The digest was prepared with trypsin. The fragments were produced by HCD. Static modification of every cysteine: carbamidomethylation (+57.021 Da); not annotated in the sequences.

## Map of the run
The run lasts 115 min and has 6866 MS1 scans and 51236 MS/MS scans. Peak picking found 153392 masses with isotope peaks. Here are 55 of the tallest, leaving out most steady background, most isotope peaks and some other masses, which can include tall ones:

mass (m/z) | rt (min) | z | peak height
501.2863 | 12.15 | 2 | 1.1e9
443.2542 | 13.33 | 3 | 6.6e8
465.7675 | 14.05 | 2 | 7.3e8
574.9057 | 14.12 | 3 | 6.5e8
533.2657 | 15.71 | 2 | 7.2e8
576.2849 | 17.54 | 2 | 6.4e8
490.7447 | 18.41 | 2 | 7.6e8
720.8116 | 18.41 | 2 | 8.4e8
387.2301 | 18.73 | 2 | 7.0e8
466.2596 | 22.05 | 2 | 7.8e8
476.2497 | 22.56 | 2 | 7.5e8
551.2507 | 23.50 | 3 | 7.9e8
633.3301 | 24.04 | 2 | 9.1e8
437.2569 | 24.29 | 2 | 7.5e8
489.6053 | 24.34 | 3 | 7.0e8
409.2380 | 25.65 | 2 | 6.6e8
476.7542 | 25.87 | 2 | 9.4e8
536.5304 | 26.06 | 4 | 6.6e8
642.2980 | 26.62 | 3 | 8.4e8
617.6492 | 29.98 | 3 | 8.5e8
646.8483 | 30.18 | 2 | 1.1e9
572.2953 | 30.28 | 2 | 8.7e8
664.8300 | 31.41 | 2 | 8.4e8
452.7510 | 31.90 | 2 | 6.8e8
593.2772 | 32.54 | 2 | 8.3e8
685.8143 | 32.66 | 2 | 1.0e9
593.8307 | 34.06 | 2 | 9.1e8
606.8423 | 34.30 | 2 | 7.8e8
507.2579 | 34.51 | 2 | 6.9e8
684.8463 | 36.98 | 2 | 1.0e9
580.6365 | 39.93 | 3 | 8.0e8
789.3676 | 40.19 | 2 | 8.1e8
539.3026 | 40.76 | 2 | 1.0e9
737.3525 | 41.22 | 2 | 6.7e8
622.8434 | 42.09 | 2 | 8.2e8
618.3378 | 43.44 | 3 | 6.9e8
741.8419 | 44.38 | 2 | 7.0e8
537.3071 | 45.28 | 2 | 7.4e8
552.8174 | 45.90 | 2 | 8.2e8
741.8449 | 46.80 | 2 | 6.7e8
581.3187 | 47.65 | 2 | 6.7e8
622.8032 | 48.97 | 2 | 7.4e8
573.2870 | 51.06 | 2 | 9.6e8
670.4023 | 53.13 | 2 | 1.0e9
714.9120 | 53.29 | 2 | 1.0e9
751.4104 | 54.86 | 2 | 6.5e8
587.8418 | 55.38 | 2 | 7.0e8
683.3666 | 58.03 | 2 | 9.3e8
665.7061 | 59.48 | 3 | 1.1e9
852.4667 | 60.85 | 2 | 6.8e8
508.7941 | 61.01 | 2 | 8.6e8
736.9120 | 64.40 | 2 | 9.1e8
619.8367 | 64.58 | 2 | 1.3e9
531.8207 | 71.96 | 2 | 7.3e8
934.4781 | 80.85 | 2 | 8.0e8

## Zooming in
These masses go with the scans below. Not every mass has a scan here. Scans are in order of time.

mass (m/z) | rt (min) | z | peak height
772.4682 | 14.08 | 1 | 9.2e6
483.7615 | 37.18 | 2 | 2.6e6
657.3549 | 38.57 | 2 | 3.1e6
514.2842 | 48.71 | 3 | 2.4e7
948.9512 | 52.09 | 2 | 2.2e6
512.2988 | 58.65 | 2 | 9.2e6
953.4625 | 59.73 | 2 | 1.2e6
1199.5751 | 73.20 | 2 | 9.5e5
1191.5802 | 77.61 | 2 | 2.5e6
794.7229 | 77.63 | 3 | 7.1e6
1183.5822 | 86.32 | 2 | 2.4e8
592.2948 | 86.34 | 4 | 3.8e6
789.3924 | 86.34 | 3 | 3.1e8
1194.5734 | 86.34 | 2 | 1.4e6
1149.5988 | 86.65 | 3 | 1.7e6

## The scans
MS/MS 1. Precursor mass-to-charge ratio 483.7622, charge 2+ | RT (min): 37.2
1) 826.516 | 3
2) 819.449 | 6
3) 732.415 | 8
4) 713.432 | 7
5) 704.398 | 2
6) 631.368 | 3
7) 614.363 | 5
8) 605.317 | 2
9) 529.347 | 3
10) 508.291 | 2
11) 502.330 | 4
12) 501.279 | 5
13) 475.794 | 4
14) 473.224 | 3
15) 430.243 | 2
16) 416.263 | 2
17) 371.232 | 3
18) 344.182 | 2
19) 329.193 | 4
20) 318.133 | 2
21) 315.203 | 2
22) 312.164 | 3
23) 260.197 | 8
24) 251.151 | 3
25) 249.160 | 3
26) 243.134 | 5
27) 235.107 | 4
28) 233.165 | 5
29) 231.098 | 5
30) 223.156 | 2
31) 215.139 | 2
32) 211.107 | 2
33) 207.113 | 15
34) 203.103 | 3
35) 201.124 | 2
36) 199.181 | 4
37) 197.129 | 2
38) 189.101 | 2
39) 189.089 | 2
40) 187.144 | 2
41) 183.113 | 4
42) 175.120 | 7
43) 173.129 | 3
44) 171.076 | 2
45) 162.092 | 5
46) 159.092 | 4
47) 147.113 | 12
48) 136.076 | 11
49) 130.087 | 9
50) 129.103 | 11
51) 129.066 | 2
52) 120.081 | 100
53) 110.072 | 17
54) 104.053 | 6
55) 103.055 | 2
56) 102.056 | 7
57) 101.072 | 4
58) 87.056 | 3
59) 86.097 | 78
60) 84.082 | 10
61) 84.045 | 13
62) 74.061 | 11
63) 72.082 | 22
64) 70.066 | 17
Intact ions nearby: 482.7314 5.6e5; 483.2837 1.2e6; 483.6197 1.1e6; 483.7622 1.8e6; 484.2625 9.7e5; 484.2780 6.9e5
Top candidate: FSTELELK (secure)
Fragment annotation:
y1	147.113
y2	260.197
y4	502.330
y5	631.368
y6	732.415
y7	819.449
b2	235.107
y1-H2O	129.103
y1-NH3	130.087
y3-H2O	371.232
a2	207.113
int(ST-H2O)	171.076
int(ST)	189.089
int(TE-CO)	203.103
int(EL-CO)	215.139
int(TE)	231.098
int(EL)	243.134
int(STE)	318.133
int(TEL)	344.182
int(TELE)	473.224
immonium T	74.061
immonium E-H2O	84.045
immonium K-NH3	84.082
immonium L/I	86.097
immonium E	102.056
immonium F	120.081
Likely also present: LNGTVHLVIATPGR (3+, m/z 483.29): y1 175.120, y3 329.193, y4 430.243, y5 501.279, y6 614.363, y7 713.432, y8 826.516

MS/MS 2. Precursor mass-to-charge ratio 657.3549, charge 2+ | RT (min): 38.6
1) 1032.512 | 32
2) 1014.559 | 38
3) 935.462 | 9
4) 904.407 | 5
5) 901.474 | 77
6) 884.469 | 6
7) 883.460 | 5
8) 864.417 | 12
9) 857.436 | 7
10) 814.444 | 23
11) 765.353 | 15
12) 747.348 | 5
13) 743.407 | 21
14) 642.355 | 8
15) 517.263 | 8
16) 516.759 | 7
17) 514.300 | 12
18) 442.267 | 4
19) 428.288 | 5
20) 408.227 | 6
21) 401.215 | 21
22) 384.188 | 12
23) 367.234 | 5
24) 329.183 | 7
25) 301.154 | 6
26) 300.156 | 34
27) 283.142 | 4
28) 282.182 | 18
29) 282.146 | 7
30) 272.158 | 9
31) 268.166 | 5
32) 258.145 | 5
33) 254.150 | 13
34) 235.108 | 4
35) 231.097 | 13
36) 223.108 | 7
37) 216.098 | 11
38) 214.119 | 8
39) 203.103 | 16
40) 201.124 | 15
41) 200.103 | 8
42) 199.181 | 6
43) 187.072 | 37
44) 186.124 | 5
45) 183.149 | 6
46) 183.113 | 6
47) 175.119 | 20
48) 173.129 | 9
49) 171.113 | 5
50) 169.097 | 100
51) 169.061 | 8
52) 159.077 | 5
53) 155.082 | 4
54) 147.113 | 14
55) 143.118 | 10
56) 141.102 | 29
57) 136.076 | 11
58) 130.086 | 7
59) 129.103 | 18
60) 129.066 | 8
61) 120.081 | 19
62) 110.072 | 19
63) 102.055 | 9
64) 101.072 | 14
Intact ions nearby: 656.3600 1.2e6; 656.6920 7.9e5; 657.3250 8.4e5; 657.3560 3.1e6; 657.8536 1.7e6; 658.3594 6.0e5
Top candidate: EGIISATQLPER (probable)
Fragment annotation:
y1	175.119
y3	401.215
y4	514.300
y5	642.355
y6	743.407
y7	814.444
y8	901.474
y9	1014.559
b2	187.072
b3	300.156
y3-NH3	384.188
y8-H2O	883.460
b2-H2O	169.061
b3-H2O	282.146
a1	102.055
a2	159.077
a3	272.158
immonium Q	101.072

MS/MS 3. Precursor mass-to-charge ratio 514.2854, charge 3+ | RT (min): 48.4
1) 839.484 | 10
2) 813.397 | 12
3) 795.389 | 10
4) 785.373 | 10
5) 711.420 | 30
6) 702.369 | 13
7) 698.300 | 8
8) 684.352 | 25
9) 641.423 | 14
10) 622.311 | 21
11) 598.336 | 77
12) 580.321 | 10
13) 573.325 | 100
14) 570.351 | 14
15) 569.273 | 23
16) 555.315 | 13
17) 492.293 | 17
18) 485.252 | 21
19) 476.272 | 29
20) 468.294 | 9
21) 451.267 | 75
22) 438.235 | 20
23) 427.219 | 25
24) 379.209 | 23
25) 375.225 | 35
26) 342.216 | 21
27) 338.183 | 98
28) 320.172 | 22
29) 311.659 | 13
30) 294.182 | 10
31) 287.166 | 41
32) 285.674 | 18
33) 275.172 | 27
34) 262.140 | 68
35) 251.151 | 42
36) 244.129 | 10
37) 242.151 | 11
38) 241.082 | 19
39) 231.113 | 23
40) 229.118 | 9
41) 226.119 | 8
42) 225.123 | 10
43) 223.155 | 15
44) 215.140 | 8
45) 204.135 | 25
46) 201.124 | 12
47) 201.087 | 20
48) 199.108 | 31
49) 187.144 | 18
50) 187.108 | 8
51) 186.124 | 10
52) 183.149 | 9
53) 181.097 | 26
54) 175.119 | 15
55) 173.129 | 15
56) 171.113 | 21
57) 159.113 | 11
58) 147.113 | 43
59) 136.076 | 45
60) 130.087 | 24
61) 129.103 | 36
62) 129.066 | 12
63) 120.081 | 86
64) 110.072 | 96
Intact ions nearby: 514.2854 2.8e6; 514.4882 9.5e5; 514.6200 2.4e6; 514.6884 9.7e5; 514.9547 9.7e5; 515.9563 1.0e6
Top candidate: SLHIFLQEPTIDK (secure)
Fragment annotation:
y1	147.113
y2	262.140
y3	375.225
y4	476.272
y5	573.325
y5^2	287.166
y6	702.369
b2	201.124
b3	338.183
b4	451.267
b5	598.336
b6	711.420
b7	839.484
y1-H2O	129.103
y1-NH3	130.087
y2-H2O	244.129
y5-H2O	555.315
y6-H2O	684.352
y7-NH3	813.397
b3-H2O	320.172
b5-H2O	580.321
a2	173.129
int(PT-CO)	171.113
int(PT-H2O)	181.097
int(TI-CO)	187.144
int(PT)	199.108
int(TI)	215.140
int(LH-CO)	223.155
int(ID)	229.118
int(LQ)	242.151
int(LH)	251.151
int(PTID)	427.219
immonium H	110.072
immonium F	120.081

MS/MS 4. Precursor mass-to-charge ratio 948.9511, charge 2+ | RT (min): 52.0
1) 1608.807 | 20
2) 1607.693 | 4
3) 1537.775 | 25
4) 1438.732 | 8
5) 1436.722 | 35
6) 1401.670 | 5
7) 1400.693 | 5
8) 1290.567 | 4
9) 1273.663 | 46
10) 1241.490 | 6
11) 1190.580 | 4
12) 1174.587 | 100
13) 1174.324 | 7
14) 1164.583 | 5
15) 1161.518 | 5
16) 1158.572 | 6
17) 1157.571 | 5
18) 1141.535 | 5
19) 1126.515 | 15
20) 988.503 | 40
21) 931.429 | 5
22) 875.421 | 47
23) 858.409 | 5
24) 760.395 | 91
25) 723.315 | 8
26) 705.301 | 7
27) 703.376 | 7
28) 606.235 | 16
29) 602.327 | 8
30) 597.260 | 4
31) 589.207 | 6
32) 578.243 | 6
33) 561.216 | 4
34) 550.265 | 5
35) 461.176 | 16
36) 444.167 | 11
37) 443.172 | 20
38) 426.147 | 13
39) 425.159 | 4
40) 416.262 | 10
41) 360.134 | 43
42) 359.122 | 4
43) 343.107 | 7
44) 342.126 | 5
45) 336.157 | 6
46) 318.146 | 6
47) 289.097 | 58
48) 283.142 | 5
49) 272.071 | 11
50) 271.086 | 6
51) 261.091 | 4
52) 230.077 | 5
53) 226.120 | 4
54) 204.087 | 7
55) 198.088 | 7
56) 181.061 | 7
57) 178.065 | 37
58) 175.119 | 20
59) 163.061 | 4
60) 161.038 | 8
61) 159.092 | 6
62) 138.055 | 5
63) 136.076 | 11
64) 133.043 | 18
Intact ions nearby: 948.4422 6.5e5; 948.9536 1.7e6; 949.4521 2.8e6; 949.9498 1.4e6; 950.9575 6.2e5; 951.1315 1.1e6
Top candidate: CQATYVWIDGTGEQLR (secure)
Fragment annotation:
y1	175.119
y3	416.262
y5	602.327
y6	703.376
y7	760.395
y8	875.421
y9	988.503
y10	1174.587
y11	1273.663
y12	1436.722
y13	1537.775
y14	1608.807
b2	289.097
b3	360.134
b4	461.176
b6	723.315
y10-NH3	1157.571
b2-H2O	271.086
b2-NH3	272.071
b3-H2O	342.126
b3-NH3	343.107
b4-H2O	443.172
b5-H2O	606.235
b6-H2O	705.301
a1	133.043
int(ATY-H2O)	318.146
int(ATY)	336.157
int(TYVW)	550.265
immonium Y	136.076
immonium W	159.092
y10-NH3+i	1158.572

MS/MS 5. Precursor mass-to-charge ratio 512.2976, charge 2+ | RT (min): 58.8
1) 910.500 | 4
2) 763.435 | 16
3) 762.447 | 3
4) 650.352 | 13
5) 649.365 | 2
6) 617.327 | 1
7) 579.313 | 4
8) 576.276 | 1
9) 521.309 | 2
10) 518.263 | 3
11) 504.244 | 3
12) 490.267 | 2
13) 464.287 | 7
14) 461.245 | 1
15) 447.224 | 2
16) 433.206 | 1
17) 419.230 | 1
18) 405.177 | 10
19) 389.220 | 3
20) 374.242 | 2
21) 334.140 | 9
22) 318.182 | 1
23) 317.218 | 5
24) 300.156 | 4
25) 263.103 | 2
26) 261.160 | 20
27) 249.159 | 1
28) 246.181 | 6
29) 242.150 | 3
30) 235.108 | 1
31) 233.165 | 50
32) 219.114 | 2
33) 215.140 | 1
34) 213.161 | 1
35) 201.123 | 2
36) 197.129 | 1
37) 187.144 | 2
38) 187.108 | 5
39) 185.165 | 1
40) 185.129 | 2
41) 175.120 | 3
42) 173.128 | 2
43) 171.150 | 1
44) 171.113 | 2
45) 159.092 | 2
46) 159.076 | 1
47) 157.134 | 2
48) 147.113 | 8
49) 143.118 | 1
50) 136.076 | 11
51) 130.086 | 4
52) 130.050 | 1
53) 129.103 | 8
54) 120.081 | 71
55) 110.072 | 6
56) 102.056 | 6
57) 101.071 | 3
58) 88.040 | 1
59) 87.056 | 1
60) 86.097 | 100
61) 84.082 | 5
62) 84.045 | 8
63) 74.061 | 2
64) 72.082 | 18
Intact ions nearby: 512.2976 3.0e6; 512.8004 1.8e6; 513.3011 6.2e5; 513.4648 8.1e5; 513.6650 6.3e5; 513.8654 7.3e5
Top candidate: LFIADFAVK (secure)
Fragment annotation:
y1	147.113
y2	246.181
y3	317.218
y4	464.287
y5	579.313
y6	650.352
y7	763.435
y8	910.500
b2	261.160
b3	374.242
y1-H2O	129.103
y1-NH3	130.086
a2	233.165
int(AV-CO)	143.118
int(IA-CO)	157.134
int(AV)	171.113
int(IA)	185.129
int(FA)	219.114
int(DF-CO)	235.108
int(DF)	263.103
int(IAD)	300.156
int(FAV)	318.182
int(ADF)	334.140
int(ADFA)	405.177
int(DFAV)	433.206
int(FIAD)	447.224
immonium V	72.082
immonium K-NH3	84.082
immonium L/I	86.097
immonium D	88.040
immonium F	120.081

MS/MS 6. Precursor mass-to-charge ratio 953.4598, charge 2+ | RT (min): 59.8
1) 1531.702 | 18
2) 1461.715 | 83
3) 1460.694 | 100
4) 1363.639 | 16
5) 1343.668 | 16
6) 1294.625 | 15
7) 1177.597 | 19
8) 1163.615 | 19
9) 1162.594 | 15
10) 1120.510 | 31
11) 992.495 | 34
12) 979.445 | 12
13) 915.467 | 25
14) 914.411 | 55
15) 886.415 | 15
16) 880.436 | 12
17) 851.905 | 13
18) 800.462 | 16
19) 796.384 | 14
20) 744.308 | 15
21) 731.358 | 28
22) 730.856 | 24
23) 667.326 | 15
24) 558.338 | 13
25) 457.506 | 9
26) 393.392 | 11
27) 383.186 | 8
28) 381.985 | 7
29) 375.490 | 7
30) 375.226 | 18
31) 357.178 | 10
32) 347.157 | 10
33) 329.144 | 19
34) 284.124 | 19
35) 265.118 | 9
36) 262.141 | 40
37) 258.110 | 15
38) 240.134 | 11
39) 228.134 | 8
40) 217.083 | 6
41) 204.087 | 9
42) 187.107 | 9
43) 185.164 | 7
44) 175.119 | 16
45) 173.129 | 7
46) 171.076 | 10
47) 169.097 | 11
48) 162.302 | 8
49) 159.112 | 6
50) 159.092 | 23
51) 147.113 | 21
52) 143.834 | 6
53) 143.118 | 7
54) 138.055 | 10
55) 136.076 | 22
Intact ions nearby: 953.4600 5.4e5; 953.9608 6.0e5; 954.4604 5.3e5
Top candidate: FGWDTHGLPVEYEIDK (probable)
Fragment annotation:
y1	147.113
y2	262.141
y3	375.226
y5	667.326
y6	796.384
y8	992.495
y10	1162.594
b6	744.308
b8	914.411
b13	1531.702
int(PVEYEI)	731.358
immonium Y	136.076
immonium W	159.092

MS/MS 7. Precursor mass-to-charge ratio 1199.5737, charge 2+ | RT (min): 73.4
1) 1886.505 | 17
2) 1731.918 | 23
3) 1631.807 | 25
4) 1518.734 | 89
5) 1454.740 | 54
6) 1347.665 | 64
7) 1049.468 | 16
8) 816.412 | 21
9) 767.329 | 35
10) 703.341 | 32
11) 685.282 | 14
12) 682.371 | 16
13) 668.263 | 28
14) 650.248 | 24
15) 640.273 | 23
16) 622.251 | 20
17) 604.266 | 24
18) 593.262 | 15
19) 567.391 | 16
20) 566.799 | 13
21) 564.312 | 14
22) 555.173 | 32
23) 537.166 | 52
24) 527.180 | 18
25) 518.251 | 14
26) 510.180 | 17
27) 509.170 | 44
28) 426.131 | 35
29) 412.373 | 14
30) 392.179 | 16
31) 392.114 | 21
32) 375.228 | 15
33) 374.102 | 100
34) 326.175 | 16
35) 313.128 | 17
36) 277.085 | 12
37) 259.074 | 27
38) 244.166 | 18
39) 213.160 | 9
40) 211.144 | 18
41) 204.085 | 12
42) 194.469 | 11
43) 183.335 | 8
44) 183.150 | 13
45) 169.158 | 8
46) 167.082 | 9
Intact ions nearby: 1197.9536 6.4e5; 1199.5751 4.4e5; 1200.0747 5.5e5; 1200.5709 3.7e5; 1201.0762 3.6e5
Top candidate: EM(ox)DYIVLPIDM(ox)ETIDNVVEK (probable)
Fragment annotation:
y3	375.228
y13	1518.734
y14	1631.807
y14^2	816.412
b2	277.085
b3	392.114
b4	555.173
b5	668.263
b6	767.329
y13-CH4SO	1454.740
b2-H2O	259.074
b3-H2O	374.102
b4-H2O	537.166
b5-H2O	650.248
a4	527.180
int(LP-CO)	183.150
int(LP)	211.144
int(IV)	213.160
int(DYI)	392.179
int(M(ox)DY)	426.131

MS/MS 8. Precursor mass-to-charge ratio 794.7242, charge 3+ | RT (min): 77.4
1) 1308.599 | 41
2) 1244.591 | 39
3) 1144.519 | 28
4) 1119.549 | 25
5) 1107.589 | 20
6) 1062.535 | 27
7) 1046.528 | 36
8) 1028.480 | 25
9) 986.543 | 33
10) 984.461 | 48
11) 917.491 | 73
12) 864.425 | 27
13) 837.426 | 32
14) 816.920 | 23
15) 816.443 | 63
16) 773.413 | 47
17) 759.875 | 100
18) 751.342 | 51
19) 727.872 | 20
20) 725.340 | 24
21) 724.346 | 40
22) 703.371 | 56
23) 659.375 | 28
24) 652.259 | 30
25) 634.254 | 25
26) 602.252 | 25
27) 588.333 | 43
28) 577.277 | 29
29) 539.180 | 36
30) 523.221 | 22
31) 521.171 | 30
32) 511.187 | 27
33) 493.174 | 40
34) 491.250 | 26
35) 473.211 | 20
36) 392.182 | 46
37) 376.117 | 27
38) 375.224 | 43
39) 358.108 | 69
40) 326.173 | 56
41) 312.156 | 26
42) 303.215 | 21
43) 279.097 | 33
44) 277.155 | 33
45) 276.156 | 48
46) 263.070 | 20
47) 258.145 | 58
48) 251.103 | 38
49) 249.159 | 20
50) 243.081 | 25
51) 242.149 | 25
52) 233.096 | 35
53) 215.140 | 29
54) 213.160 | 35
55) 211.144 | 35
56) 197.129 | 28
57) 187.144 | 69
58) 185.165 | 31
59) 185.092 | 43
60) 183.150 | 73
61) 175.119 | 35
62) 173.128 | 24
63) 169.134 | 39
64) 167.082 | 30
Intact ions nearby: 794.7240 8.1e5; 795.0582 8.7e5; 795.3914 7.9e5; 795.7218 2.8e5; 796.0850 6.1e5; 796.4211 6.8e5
Against scan 7, this peptide measures about 15.98 Da lighter. Recurring here: that scan's y3. Shifted by that mass: that scan's b4 to 539.180, b6 to 751.342.
Top candidate: EMDYIVLPIDM(ox)ETIDNVVEK (secure)
Fragment annotation:
y2	276.156
y3	375.224
y5	588.333
y6	703.371
y7	816.443
y8	917.491
y9	1046.528
y11	1308.599
y13^2	759.875
b3	376.117
b4	539.180
b5	652.259
b6	751.342
b7	864.425
y2-H2O	258.145
y11-CH4SO	1244.591
y13-CH4SO^2	727.872
b2-H2O	243.081
b3-H2O	358.108
b4-H2O	521.171
b5-H2O	634.254
a2	233.096
a4	511.187
int(PID)	326.173
int(DYI)	392.182
int(DYIV)	491.250
int(MDYI)	523.221
int(PIDM(ox)E)	602.252

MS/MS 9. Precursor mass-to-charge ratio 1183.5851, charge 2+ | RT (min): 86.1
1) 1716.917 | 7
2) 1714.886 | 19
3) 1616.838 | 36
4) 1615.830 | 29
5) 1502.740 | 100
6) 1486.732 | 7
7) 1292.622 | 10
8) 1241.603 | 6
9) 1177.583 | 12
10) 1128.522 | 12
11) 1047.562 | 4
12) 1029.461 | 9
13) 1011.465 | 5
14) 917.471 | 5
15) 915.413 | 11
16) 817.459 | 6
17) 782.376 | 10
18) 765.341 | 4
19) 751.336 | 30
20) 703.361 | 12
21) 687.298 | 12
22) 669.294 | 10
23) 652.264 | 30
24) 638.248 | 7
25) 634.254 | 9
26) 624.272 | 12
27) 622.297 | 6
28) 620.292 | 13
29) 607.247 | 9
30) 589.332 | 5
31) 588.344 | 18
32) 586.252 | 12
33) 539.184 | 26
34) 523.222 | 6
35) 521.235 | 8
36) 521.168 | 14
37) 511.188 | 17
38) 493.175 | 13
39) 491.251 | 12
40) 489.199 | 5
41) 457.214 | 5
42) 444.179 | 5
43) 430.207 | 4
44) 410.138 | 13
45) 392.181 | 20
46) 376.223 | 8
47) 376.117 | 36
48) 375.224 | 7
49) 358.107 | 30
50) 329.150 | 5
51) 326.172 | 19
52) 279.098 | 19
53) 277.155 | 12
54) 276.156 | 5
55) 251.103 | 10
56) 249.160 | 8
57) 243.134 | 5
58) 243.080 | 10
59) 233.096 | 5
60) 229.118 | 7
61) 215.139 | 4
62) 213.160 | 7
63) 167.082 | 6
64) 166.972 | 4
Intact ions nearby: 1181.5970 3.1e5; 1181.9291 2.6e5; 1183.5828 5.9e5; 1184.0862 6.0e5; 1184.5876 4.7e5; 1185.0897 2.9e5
Relative to scan 8, this peptide measures about 16.00 Da lighter. Shared peaks include scan 8's b3, b4, b5, b6, y2, y3, y5 and y6. Shifted by that mass: scan 8's y11 to 1292.622.
Top candidate: EMDYIVLPIDMETIDNVVEK (secure)
Fragment annotation:
y2	276.156
y3	375.224
y5	588.344
y6	703.361
y10	1177.583
y11	1292.622
y13	1502.740
y14	1615.830
y15	1714.886
b3	376.117
b4	539.184
b5	652.264
b6	751.336
b2-H2O	243.080
b3-H2O	358.107
b4-H2O	521.168
b5-H2O	634.254
a2	233.096
a4	511.188
a5	624.272
int(IV)	213.160
int(TI)	215.139
int(ID)	229.118
int(YI-CO)	249.160
int(DY-CO)	251.103
int(YI)	277.155
int(DY)	279.098
int(PID)	326.172
int(YIV)	376.223
int(DYI)	392.181
int(MDY)	410.138
int(PIDM)	457.214
int(IDME)	489.199
int(DYIV)	491.251
int(MDYI)	523.222
int(PIDME)	586.252
y14+i	1616.838

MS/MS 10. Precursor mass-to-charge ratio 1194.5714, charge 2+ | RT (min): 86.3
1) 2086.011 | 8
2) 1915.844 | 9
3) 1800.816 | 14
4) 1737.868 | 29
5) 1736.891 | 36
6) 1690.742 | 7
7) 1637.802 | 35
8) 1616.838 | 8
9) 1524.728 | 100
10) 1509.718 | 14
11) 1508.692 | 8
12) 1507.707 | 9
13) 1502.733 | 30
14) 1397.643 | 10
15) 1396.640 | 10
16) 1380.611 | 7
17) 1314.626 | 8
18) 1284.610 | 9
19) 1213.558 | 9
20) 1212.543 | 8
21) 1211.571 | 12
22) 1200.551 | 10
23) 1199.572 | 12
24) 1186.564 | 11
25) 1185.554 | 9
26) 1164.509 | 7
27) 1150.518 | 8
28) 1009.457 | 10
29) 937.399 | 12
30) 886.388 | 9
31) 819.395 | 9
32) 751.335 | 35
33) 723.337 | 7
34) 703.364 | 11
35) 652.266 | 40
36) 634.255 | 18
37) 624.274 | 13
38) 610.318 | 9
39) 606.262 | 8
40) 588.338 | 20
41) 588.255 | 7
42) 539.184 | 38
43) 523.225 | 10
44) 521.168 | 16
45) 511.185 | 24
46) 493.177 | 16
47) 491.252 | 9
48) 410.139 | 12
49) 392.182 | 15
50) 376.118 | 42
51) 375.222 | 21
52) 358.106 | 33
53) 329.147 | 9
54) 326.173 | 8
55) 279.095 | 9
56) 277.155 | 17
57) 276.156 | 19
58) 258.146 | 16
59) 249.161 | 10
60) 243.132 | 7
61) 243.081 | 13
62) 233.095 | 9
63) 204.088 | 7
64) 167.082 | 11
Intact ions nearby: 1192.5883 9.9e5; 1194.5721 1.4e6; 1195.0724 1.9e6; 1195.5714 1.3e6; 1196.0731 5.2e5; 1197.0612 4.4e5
Compared with scan 9, this peptide measures about 21.97 Da heavier. Recurring here: scan 9's b3, b4, b5, b6, y2, y3, y5 and y6. Shifted by that mass: scan 9's y10 to 1199.572, y13 to 1524.728, y14 to 1637.802, y15 to 1736.891.
Top candidate: EMDYIVLPIDMETIDNVVEK + a sodium ion in place of a proton (+21.982 Da) (site open) (probable)
Fragment annotation:
y2	276.156
y3	375.222
y5	588.338
y6	703.364
y10	1199.572
y13	1524.728
y14	1637.802
y15	1736.891
b3	376.118
b4	539.184
b5	652.266
b6	751.335
b15	1800.816
y2-H2O	258.146
y13-NH3	1507.707
b2-H2O	243.081
b3-H2O	358.106
b4-H2O	521.168
b5-H2O	634.255
a2	233.095
a4	511.185
a5	624.274
a6	723.337
precursor-H2O^2	1185.554
int(YI-CO)	249.161
int(YI)	277.155
int(PID)	326.173
int(DNV)	329.147
int(DYI)	392.182
int(MDY)	410.139
int(DYIV)	491.252
int(MDYI)	523.225

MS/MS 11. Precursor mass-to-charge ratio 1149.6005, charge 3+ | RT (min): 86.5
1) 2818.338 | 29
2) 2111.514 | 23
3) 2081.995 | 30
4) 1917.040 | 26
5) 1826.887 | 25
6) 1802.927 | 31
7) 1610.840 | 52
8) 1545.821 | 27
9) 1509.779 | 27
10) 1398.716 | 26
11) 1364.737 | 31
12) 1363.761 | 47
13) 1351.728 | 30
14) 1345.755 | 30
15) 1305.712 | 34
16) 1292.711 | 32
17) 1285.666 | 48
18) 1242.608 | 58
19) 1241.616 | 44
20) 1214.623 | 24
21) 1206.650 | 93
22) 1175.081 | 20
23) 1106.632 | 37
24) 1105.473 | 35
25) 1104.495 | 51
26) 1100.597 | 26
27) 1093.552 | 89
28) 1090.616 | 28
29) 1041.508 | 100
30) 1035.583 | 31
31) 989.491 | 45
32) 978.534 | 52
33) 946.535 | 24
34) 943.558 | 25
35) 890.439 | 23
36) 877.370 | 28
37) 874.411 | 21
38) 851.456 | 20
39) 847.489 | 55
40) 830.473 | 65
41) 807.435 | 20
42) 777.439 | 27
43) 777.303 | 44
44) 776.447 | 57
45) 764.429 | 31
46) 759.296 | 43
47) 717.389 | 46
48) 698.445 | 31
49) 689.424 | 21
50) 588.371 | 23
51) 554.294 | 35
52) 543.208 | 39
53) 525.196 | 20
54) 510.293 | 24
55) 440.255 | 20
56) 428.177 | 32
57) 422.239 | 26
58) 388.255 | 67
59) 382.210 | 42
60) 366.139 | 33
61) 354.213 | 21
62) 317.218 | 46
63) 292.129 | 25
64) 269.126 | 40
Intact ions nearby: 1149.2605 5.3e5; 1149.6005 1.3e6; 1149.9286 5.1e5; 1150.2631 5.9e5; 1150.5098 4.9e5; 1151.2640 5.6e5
Top candidate: SAVPALGTNPISLAAPGTGDDSFVLDMASTTVAIGK isolated at M+2 (probable)
Fragment annotation:
y3	317.218
y4	388.255
y6	588.371
y7	689.424
y8	776.447
y9	847.489
y10	978.534
y11	1093.552
y12	1206.650
y13	1305.712
y18	1826.887
y21	2081.995
y21^2	1041.508
b14	1292.711
b15	1363.761
y9-NH3	830.473
b15-H2O	1345.755
int(PGTGD)	428.177
int(PGTGDD)	543.208
int(PALGTN)	554.294

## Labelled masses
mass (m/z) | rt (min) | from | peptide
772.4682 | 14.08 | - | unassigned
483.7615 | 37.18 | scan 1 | FSTELELK
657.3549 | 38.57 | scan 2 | EGIISATQLPER
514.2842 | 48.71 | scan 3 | SLHIFLQEPTIDK
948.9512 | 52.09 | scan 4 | CQATYVWIDGTGEQLR
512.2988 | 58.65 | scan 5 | LFIADFAVK
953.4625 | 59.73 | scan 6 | FGWDTHGLPVEYEIDK
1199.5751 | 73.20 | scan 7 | EM(ox)DYIVLPIDM(ox)ETIDNVVEK
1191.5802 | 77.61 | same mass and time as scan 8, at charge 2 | EMDYIVLPIDM(ox)ETIDNVVEK
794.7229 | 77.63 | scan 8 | EMDYIVLPIDM(ox)ETIDNVVEK
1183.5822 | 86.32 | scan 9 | EMDYIVLPIDMETIDNVVEK
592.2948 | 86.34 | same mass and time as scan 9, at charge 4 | EMDYIVLPIDMETIDNVVEK
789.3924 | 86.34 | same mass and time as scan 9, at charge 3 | EMDYIVLPIDMETIDNVVEK
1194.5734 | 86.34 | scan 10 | EMDYIVLPIDMETIDNVVEK + a sodium ion in place of a proton (+21.982 Da) (site open)
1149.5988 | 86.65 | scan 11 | SAVPALGTNPISLAAPGTGDDSFVLDMASTTVAIGK isolated at M+2